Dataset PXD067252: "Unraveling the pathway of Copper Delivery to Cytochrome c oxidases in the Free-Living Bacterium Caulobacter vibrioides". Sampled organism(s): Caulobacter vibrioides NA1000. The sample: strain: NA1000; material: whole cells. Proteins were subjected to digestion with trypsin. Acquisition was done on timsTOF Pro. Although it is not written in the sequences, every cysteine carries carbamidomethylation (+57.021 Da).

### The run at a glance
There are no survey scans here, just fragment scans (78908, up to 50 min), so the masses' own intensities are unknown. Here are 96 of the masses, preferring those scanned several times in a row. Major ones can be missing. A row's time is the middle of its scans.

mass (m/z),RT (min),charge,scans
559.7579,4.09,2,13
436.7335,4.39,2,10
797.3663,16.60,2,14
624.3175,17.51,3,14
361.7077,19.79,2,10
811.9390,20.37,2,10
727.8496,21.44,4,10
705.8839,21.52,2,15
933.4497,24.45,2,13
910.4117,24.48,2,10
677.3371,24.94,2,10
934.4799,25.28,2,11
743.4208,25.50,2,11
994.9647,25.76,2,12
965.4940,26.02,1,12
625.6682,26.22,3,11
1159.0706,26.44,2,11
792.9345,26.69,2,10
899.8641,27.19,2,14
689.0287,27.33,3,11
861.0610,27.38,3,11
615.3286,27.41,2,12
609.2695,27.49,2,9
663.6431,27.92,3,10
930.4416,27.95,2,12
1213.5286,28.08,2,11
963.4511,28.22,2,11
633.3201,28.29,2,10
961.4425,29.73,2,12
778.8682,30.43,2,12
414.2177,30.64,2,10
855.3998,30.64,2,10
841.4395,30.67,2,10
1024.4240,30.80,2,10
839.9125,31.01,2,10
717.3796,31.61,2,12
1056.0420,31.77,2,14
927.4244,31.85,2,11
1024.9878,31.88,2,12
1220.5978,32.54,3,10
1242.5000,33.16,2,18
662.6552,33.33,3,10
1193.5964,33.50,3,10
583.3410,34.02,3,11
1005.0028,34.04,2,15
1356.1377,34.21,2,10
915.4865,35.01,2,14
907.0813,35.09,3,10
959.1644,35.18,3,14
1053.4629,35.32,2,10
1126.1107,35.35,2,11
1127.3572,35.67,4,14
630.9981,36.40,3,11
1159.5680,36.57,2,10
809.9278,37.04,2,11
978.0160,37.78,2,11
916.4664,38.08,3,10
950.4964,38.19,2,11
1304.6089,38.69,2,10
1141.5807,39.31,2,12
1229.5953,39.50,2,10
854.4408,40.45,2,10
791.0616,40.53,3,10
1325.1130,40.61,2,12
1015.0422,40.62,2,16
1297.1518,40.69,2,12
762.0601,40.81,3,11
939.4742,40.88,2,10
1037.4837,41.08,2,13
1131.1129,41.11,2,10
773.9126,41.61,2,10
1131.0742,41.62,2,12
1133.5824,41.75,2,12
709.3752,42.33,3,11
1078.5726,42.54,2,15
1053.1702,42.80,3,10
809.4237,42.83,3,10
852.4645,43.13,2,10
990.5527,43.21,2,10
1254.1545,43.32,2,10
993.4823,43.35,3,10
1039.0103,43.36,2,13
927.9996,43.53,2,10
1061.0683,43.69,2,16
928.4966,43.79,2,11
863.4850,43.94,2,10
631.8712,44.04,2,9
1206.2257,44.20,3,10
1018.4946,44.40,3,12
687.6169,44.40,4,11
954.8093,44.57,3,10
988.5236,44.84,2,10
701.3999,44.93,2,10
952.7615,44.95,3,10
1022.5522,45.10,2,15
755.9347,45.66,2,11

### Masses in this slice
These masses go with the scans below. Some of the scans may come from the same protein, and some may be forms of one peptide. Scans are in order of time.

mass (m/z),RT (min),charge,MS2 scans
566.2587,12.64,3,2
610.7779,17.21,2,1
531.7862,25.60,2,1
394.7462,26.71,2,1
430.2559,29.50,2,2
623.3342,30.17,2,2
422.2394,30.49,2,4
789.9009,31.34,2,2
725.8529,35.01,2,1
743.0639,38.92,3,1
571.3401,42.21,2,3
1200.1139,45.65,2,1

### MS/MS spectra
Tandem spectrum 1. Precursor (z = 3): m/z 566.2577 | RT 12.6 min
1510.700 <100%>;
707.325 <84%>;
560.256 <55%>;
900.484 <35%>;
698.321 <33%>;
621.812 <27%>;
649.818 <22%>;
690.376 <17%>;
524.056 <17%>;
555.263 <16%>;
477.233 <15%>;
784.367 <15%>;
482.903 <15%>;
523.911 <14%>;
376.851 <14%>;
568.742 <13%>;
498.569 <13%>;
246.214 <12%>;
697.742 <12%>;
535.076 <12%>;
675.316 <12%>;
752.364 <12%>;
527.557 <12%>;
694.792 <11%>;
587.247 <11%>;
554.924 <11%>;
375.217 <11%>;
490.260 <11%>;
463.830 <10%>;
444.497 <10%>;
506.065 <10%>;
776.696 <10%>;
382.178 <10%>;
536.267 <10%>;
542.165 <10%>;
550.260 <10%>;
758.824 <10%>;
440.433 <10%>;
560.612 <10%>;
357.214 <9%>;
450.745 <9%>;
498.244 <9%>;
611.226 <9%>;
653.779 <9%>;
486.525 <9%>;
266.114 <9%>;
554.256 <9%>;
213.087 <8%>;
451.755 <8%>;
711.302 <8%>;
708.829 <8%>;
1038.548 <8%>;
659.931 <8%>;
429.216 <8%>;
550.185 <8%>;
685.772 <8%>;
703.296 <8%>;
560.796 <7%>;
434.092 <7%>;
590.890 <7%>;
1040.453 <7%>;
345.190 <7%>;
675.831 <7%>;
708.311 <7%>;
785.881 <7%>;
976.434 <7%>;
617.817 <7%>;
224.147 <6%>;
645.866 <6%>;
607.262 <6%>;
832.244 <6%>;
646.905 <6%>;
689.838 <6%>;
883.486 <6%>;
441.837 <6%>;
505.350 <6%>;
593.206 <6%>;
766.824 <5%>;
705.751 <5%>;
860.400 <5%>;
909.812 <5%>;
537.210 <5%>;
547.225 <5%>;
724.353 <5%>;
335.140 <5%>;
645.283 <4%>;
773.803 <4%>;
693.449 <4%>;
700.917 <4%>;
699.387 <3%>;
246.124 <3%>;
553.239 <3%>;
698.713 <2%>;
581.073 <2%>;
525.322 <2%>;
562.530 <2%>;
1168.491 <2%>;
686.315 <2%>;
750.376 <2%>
Ranked matches:
- EGPN[Deamidated]GGM[Oxidation]HPNKADEVK [98%]
From: Peptidyl-prolyl cis-trans isomerase (CC_3636, Q9A2C9)
What each peak is: {"266.114": "b3-H2O", "345.190": "y6^2", "357.214": "y3-H2O", "375.217": "y3", "450.745": "y8^2", "490.260": "y4", "560.256": "p-H2O^3", "568.742": "b11^2", "611.226": "internal PN[Deamidated]GGM[Oxidation]H", "617.817": "y12-CH4SO^2", "649.818": "y12^2", "698.321": "y13-H2O^2", "707.325": "y13^2", "752.364": "y15-CH4SO^2", "766.824": "b15-H2O^2", "784.367": "y15^2", "900.484": "y8", "1510.700": "y14"}

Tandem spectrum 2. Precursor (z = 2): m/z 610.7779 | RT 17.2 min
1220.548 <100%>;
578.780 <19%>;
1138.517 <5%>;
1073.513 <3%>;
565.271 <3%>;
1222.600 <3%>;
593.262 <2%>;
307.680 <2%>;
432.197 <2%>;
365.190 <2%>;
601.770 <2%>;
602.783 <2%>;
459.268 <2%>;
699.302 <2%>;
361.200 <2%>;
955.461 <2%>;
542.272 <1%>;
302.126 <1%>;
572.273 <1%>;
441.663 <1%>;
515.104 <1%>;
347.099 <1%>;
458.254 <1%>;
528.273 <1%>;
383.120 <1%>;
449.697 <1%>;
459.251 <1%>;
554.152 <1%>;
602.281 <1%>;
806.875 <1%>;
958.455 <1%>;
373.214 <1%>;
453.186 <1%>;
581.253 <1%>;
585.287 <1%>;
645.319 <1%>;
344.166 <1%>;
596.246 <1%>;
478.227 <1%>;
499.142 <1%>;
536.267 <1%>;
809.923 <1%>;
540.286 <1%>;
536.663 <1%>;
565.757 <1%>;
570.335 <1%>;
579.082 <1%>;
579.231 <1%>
Ranked matches:
- M[Oxidation]TQDDRPWR [90%]
From: LasT-family rRNA methylase (CCNA_02605, A0A0H3CB27)
What each peak is: {"307.680": "y4^2", "344.166": "y2-NH3", "361.200": "y2", "365.190": "y5^2", "458.254": "y3", "478.227": "y7-NH3^2", "578.780": "p-CH4SO^2", "601.770": "p-H2O^2", "699.302": "b6-CH4SO", "1073.513": "y8", "1220.548": "p"}

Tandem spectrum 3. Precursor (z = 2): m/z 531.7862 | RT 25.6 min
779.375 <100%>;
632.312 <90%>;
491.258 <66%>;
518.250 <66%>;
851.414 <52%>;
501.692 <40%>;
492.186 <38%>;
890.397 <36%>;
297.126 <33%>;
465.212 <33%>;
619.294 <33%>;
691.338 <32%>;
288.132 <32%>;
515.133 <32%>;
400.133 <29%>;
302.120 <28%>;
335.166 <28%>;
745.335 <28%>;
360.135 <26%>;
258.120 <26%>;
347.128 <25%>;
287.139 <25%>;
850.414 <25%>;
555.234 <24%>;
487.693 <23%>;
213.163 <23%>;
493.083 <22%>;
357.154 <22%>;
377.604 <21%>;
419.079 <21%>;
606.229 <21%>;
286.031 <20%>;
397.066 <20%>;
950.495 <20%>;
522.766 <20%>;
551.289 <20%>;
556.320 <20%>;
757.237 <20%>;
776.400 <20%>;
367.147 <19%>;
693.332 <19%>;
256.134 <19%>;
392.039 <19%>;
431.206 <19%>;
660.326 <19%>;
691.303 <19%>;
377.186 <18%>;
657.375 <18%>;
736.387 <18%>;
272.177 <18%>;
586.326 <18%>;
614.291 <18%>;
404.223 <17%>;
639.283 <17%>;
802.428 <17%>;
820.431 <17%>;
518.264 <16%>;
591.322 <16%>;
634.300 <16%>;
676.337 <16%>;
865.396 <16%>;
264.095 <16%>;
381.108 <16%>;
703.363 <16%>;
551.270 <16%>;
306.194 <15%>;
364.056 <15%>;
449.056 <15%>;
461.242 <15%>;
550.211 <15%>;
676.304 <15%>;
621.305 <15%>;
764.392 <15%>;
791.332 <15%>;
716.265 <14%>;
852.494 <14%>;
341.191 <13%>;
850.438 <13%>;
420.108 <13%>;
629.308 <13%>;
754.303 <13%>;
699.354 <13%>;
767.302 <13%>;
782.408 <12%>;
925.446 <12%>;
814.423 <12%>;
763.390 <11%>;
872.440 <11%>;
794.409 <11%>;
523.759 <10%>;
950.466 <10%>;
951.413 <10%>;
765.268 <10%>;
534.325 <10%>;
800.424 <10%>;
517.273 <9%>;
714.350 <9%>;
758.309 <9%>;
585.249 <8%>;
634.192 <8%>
Ranked matches:
- LVAFNGGTAGR [90%]
From: MUG-like uracil-DNA glycosylase family protein (CCNA_02574, A0A0H3CA48)
What each peak is: {"213.163": "b2", "404.223": "y4", "461.242": "y5", "518.264": "y6", "614.291": "y7-H2O", "632.312": "y7", "779.375": "y8", "850.414": "y9"}

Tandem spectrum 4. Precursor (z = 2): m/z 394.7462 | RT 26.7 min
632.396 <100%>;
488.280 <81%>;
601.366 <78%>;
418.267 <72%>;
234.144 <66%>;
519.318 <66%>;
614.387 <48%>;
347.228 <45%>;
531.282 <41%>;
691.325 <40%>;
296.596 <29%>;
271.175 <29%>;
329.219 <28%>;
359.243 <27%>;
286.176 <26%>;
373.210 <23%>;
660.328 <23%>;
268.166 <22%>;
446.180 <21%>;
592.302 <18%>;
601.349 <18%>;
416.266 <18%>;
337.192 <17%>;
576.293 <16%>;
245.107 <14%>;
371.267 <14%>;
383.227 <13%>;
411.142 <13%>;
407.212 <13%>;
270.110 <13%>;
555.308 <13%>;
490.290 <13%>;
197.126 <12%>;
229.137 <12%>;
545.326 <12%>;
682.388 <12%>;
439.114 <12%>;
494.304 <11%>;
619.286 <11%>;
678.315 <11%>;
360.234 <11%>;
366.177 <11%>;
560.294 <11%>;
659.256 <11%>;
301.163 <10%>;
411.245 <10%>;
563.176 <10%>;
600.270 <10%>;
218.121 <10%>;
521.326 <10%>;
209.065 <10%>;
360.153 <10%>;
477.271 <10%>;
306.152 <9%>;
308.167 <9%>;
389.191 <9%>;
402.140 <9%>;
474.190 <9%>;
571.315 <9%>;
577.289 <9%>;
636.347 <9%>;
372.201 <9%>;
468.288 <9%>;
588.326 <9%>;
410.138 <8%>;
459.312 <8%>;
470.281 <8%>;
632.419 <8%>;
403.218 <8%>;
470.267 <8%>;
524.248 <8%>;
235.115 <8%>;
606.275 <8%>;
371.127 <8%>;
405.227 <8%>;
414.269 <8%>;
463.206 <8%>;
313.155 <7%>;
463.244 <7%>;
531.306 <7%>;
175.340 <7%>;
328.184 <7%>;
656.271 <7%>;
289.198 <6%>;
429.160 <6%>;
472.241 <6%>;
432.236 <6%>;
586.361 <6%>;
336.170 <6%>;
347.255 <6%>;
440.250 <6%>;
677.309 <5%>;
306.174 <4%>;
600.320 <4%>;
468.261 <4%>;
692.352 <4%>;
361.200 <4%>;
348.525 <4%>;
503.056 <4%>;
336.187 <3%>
Ranked matches:
- GVITALSK [99%]
From: LasT-family rRNA methylase (CCNA_02605, A0A0H3CB27)
What each peak is: {"234.144": "y2", "268.166": "internal ITA-H2O", "286.176": "internal ITA", "329.219": "y3-H2O", "347.228": "y3", "373.210": "internal TALS", "418.267": "y4", "519.318": "y5", "614.387": "y6-H2O", "632.396": "y6"}

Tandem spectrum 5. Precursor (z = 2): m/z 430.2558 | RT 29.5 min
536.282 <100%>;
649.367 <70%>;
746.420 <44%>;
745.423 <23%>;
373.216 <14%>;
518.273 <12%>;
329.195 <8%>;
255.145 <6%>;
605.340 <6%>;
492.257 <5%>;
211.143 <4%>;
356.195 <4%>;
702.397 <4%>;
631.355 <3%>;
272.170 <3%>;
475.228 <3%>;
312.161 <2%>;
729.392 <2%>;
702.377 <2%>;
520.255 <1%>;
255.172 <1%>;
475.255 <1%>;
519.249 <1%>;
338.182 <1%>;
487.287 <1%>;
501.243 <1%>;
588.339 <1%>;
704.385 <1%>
Ranked matches:
- LPIYTPR [99%]
From: LasT-family rRNA methylase (CCNA_02605, A0A0H3CB27)
What each peak is: {"211.143": "b2", "255.145": "y2-NH3", "272.170": "y2", "356.195": "y3-NH3", "373.216": "y3", "475.255": "internal PIYT", "487.287": "b4", "518.273": "y4-H2O", "519.249": "y4-NH3", "536.282": "y4", "588.339": "b5", "631.355": "y5-H2O", "649.367": "y5", "729.392": "y6-NH3", "746.420": "y6"}

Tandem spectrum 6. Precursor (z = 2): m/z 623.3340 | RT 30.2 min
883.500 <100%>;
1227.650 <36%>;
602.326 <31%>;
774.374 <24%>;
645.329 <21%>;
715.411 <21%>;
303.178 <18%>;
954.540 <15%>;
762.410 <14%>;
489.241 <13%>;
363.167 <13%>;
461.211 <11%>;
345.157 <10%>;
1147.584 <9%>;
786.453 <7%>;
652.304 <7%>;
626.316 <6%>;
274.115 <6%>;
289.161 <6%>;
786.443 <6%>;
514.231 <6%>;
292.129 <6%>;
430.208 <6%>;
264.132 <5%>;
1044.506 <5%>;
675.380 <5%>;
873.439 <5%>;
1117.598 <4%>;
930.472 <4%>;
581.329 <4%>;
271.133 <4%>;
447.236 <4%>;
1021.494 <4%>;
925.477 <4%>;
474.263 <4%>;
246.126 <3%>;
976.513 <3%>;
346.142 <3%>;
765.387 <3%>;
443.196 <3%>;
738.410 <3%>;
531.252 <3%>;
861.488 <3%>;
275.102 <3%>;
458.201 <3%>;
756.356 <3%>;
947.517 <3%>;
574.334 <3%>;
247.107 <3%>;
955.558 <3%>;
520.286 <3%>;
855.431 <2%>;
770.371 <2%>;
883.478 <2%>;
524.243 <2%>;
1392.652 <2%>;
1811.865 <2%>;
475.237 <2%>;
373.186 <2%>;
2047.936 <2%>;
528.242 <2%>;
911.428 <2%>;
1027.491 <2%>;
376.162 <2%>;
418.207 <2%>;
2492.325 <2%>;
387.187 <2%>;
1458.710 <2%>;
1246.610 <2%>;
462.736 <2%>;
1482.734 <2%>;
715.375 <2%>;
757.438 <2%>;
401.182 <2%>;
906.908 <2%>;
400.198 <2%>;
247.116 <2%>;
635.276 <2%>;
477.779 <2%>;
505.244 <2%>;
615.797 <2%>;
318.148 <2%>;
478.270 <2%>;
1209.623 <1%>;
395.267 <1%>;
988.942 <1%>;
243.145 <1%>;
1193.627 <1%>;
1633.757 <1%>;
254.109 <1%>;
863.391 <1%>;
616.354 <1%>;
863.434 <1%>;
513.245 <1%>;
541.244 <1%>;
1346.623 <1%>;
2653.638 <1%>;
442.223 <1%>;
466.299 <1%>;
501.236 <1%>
Ranked matches:
- QYAPAIIADQR [99%]
From: Glutathione S-transferase (CCNA_02516, A0A0H3CAQ4)
What each peak is: {"264.132": "a2", "274.115": "b2-H2O", "275.102": "b2-NH3", "292.129": "b2", "303.178": "y2", "345.157": "b3-H2O", "346.142": "b3-NH3", "363.167": "b3", "395.267": "internal PAII", "400.198": "y3-H2O", "401.182": "y3-NH3", "418.207": "y3", "443.196": "b4-NH3", "466.299": "internal PAIIA", "477.779": "y9^2", "489.241": "y4", "513.245": "b5-H2O", "514.231": "b5-NH3", "531.252": "b5", "581.329": "internal PAIIAD", "602.326": "y5", "715.411": "y6", "786.443": "y7", "883.500": "y8", "925.477": "b9-H2O", "954.540": "y9", "1117.598": "y10"}
Probable second peptide in the scan: IEAGAAFGTGHHGTTVGCLQAYDR, 4+, precursor 623.05. Ions: y4 524.243, y5 652.304, y6 765.387, y19 2047.936

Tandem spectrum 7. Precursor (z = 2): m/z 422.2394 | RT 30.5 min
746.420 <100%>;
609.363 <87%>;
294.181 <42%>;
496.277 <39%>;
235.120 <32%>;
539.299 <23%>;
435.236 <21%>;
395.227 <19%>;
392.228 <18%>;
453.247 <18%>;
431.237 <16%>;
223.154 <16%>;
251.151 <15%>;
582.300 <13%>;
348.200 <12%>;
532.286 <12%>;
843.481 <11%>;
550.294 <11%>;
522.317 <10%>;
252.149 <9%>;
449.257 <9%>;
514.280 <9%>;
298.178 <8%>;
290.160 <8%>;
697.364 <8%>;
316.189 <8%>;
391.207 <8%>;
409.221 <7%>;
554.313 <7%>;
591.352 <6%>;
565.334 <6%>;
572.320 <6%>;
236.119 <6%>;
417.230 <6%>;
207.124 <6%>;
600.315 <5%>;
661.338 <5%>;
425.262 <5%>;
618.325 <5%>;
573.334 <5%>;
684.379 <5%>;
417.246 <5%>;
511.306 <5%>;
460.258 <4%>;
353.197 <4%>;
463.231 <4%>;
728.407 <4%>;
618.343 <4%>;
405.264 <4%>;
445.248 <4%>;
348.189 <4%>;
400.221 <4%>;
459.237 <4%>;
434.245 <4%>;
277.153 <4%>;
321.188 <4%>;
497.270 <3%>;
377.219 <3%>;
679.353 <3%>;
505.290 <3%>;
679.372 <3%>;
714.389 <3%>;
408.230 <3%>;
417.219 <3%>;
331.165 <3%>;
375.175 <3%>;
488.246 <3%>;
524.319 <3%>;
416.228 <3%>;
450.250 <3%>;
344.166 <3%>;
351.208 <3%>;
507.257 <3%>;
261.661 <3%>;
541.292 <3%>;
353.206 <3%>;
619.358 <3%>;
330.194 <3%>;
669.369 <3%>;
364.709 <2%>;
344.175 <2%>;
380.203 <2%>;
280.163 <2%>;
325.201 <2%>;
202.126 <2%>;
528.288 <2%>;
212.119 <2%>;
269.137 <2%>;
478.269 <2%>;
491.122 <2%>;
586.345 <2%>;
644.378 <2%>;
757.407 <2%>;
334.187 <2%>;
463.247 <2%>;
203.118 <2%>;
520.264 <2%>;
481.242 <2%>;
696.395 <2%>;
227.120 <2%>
Ranked matches: no peptide assigned

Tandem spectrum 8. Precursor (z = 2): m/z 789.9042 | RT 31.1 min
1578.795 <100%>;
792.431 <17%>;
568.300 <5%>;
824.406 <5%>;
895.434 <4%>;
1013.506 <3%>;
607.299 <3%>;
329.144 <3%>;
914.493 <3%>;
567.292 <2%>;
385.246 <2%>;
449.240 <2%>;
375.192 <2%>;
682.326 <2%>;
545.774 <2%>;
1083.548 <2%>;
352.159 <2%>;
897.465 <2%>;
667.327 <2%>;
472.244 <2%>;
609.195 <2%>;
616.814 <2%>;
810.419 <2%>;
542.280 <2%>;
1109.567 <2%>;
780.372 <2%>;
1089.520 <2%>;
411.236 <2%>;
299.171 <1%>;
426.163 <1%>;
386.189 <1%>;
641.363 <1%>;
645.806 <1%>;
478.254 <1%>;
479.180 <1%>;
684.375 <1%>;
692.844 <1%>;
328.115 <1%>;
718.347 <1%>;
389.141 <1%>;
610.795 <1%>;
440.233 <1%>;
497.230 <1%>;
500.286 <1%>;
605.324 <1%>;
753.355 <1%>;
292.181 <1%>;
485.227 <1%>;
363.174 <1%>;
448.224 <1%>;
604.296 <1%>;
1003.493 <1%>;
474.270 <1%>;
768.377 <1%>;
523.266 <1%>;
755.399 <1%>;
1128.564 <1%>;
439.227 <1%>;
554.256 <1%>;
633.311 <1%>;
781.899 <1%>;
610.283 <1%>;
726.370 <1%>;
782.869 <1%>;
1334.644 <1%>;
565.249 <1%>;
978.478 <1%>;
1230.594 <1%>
Ranked matches:
- KAQENLAAADAFMAK [90%]
From: Peptidyl-prolyl cis-trans isomerase (CC_3636, Q9A2C9)
What each peak is: {"439.227": "b4-H2O", "440.233": "b9-H2O^2", "448.224": "y9^2", "449.240": "b9^2", "542.280": "b11^2", "554.256": "b5-NH3", "567.292": "y5", "607.299": "b12-NH3^2", "682.326": "y6", "684.375": "b6", "753.355": "y7", "755.399": "b7", "824.406": "y8", "895.434": "y9", "897.465": "b9", "1083.548": "b11", "1230.594": "b12", "1578.795": "p"}

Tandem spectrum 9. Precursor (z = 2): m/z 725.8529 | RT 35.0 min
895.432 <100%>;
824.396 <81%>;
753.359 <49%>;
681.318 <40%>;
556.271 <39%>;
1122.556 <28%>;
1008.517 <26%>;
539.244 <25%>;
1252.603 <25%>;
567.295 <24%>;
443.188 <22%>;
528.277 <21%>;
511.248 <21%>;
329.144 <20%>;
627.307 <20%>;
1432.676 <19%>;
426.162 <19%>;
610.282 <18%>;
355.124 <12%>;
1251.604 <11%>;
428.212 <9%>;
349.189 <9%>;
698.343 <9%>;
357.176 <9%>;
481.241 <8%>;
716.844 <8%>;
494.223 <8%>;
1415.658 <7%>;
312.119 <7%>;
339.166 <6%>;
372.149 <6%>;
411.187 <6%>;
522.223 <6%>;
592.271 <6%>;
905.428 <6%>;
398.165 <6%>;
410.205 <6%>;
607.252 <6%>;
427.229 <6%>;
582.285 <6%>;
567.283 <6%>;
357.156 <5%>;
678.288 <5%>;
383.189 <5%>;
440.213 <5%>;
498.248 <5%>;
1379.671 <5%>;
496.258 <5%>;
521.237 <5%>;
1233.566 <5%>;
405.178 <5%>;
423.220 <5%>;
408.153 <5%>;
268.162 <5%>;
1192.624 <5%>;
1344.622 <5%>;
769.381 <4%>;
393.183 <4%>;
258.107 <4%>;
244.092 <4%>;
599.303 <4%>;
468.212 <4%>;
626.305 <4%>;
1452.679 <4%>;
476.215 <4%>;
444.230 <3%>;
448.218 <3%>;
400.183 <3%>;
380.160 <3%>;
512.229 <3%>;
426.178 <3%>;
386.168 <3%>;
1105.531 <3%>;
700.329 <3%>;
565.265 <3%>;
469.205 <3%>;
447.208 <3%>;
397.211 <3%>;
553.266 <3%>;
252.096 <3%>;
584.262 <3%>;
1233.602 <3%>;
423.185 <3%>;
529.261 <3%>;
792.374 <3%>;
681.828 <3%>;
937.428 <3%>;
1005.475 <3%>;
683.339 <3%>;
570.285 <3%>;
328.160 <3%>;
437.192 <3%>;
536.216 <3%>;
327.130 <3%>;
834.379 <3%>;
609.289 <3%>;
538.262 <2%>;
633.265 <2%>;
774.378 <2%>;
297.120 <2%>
Against scan 8, this peptide measures about 128.10 Da lighter. Shared peaks include that scan's y5, y7, y8, y9 and y9^2. Moved by the same mass: that scan's b6 to 556.271 (b5 here), b7 to 627.307 (b6 here).
Ranked matches:
- AQENLAAADAFMAK [99%]
From: Peptidyl-prolyl cis-trans isomerase (CC_3636, Q9A2C9)
What each peak is: {"244.092": "internal EN", "258.107": "internal QE", "312.119": "b3-NH3", "329.144": "b3", "339.166": "internal ENL-H2O", "349.189": "y3", "357.176": "internal ENL", "372.149": "internal QEN", "405.178": "internal ADAF", "426.162": "b4-NH3", "428.212": "internal ENLA", "443.188": "b4", "448.218": "y9^2", "496.258": "y4", "528.277": "a5", "538.262": "b5-H2O", "539.244": "b5-NH3", "553.266": "y11-NH3^2", "556.271": "b5", "567.295": "y5", "610.282": "b6-NH3", "626.305": "y12^2", "627.307": "b6", "681.318": "b7-NH3", "681.828": "y13-NH3^2", "698.343": "b7", "716.844": "p-H2O^2", "753.359": "y7", "769.381": "b8", "824.396": "y8", "895.432": "y9", "937.428": "b10-H2O", "1008.517": "y10", "1105.531": "y11-NH3", "1122.556": "y11", "1233.566": "b12", "1233.602": "y12-H2O", "1251.604": "y12", "1379.671": "y13"}

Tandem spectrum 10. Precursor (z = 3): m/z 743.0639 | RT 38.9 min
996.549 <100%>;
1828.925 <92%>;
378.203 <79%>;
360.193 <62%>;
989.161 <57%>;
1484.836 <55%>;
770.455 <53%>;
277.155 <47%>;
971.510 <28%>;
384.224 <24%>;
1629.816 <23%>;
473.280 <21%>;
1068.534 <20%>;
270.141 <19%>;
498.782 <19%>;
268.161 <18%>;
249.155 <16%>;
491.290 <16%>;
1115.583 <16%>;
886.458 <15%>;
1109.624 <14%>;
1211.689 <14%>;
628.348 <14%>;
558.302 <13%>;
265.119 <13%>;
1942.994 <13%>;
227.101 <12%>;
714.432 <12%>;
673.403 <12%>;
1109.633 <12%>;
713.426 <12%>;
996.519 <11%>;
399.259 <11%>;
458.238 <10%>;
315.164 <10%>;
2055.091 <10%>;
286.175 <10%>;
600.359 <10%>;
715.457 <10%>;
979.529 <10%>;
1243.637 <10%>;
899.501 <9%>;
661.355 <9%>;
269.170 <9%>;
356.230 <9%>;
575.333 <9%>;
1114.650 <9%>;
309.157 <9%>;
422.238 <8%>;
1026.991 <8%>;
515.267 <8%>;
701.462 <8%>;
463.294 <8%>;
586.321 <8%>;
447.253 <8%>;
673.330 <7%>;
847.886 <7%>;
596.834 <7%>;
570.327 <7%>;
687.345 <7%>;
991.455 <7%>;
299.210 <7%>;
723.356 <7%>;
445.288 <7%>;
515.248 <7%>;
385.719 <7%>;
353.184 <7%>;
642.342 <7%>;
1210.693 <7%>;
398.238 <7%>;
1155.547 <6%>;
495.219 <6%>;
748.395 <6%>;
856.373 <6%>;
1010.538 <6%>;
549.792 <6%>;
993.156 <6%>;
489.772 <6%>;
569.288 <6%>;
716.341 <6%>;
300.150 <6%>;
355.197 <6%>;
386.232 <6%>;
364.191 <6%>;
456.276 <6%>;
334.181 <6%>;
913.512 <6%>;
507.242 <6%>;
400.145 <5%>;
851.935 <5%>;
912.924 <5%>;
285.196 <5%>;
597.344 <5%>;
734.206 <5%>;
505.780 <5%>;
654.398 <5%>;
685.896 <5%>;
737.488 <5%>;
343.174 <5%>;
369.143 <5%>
Ranked matches:
- ATIIGAAALMAQSGEEPAELRK [99%]
From: Pyrroline-5-carboxylate reductase (proC, A0A0H3C3Y5)
What each peak is: {"268.161": "b3-H2O", "286.175": "b3", "399.259": "b4", "456.276": "b5", "713.426": "y6", "723.356": "y13^2", "886.458": "y17^2", "913.512": "b10", "971.510": "y8", "1010.538": "y9-H2O", "1115.583": "y10", "1243.637": "y11", "1629.816": "y15", "1828.925": "y18", "2055.091": "y20"}
Probable second peptide in the scan: LYTLPEPVTLNAR, 2+, precursor 743.92. Ions: b2 277.155, b3 378.203, y4 473.280, y6 673.403, y7 770.455, y9 996.549, y10 1109.633

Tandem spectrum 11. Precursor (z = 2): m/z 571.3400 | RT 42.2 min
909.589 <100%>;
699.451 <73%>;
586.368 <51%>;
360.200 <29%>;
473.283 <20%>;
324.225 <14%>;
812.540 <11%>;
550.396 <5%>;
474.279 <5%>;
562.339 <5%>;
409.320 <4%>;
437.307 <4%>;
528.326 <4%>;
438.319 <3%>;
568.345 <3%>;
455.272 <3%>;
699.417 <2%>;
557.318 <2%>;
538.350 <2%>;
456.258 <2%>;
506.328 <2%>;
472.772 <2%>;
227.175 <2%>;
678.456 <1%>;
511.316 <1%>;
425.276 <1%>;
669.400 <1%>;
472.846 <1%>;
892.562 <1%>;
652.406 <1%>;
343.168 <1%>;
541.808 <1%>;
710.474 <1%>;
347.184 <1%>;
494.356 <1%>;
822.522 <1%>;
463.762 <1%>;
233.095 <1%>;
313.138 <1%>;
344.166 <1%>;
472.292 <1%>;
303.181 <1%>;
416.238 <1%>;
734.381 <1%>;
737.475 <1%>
Ranked matches:
- MTPILLLGAGR [99%]
From: Pyrroline-5-carboxylate reductase (proC, A0A0H3C3Y5)
What each peak is: {"227.175": "internal IL", "233.095": "b2", "303.181": "y3", "360.200": "y4", "425.276": "internal TPIL", "456.258": "y5-NH3", "473.283": "y5", "550.396": "internal PILLL", "562.339": "p-H2O^2", "586.368": "y6", "669.400": "b6", "699.451": "y7", "812.540": "y8", "892.562": "y9-NH3", "909.589": "y9"}

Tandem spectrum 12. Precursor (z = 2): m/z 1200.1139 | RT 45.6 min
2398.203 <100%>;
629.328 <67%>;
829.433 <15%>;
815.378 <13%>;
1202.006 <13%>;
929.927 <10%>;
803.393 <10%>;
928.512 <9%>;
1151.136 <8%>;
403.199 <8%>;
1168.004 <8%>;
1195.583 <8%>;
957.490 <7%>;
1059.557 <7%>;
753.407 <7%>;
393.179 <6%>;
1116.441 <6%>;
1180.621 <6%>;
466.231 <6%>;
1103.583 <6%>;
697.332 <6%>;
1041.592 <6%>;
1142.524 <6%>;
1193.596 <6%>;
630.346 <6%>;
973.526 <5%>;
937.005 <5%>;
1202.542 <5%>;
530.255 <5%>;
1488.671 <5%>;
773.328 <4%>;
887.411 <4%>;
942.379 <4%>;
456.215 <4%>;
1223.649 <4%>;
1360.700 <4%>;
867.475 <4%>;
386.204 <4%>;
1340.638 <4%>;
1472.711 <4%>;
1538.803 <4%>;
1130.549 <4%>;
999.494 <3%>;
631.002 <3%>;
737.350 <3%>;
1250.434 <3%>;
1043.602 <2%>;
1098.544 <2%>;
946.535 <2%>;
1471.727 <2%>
Ranked matches:
- AGLETDDIALCQAIVSIPIDER [90%]
From: LasT-family rRNA methylase (CCNA_02605, A0A0H3CB27)
What each peak is: {"629.328": "y5", "815.378": "b8", "829.433": "y7", "928.512": "y8", "999.494": "b10", "1041.592": "y9", "1223.649": "y11-NH3", "1340.638": "b13-H2O", "1471.727": "b14"}

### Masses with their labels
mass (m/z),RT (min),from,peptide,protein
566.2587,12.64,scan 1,EGPN[Deamidated]GGM[Oxidation]HPNKADEVK,Peptidyl-prolyl cis-trans isomerase (Q9A2C9)
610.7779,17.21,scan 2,M[Oxidation]TQDDRPWR,LasT-family rRNA methylase (A0A0H3CB27)
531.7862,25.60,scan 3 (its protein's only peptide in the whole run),LVAFNGGTAGR,MUG-like uracil-DNA glycosylase family protein (A0A0H3CA48) (rests on one peptide)
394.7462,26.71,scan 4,GVITALSK,LasT-family rRNA methylase (A0A0H3CB27)
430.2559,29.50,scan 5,LPIYTPR,LasT-family rRNA methylase (A0A0H3CB27)
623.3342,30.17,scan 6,QYAPAIIADQR,Glutathione S-transferase (A0A0H3CAQ4)
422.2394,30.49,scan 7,unknown,-
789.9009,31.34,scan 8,KAQENLAAADAFMAK,Peptidyl-prolyl cis-trans isomerase (Q9A2C9)
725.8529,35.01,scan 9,AQENLAAADAFMAK,Peptidyl-prolyl cis-trans isomerase (Q9A2C9)
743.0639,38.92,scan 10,ATIIGAAALMAQSGEEPAELRK,proC
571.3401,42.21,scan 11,MTPILLLGAGR,proC
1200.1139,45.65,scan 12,AGLETDDIALCQAIVSIPIDER,LasT-family rRNA methylase (A0A0H3CB27)

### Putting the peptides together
- Scans 1, 8 and 9: 3 peptides of Peptidyl-prolyl cis-trans isomerase (CC_3636, Q9A2C9). These scans cover residues 37-51 and 72-87 of its 177 residues.
- Scans 2, 4, 5 and 12: 4 peptides of LasT-family rRNA methylase (CCNA_02605, A0A0H3CB27). These scans cover residues 95-101, 126-147, 166-174 and 238-245 of its 263 residues.
- Scans 10 and 11: 2 peptides of Pyrroline-5-carboxylate reductase (proC, A0A0H3C3Y5). These scans cover residues 1-11 and 197-218 of its 260 residues.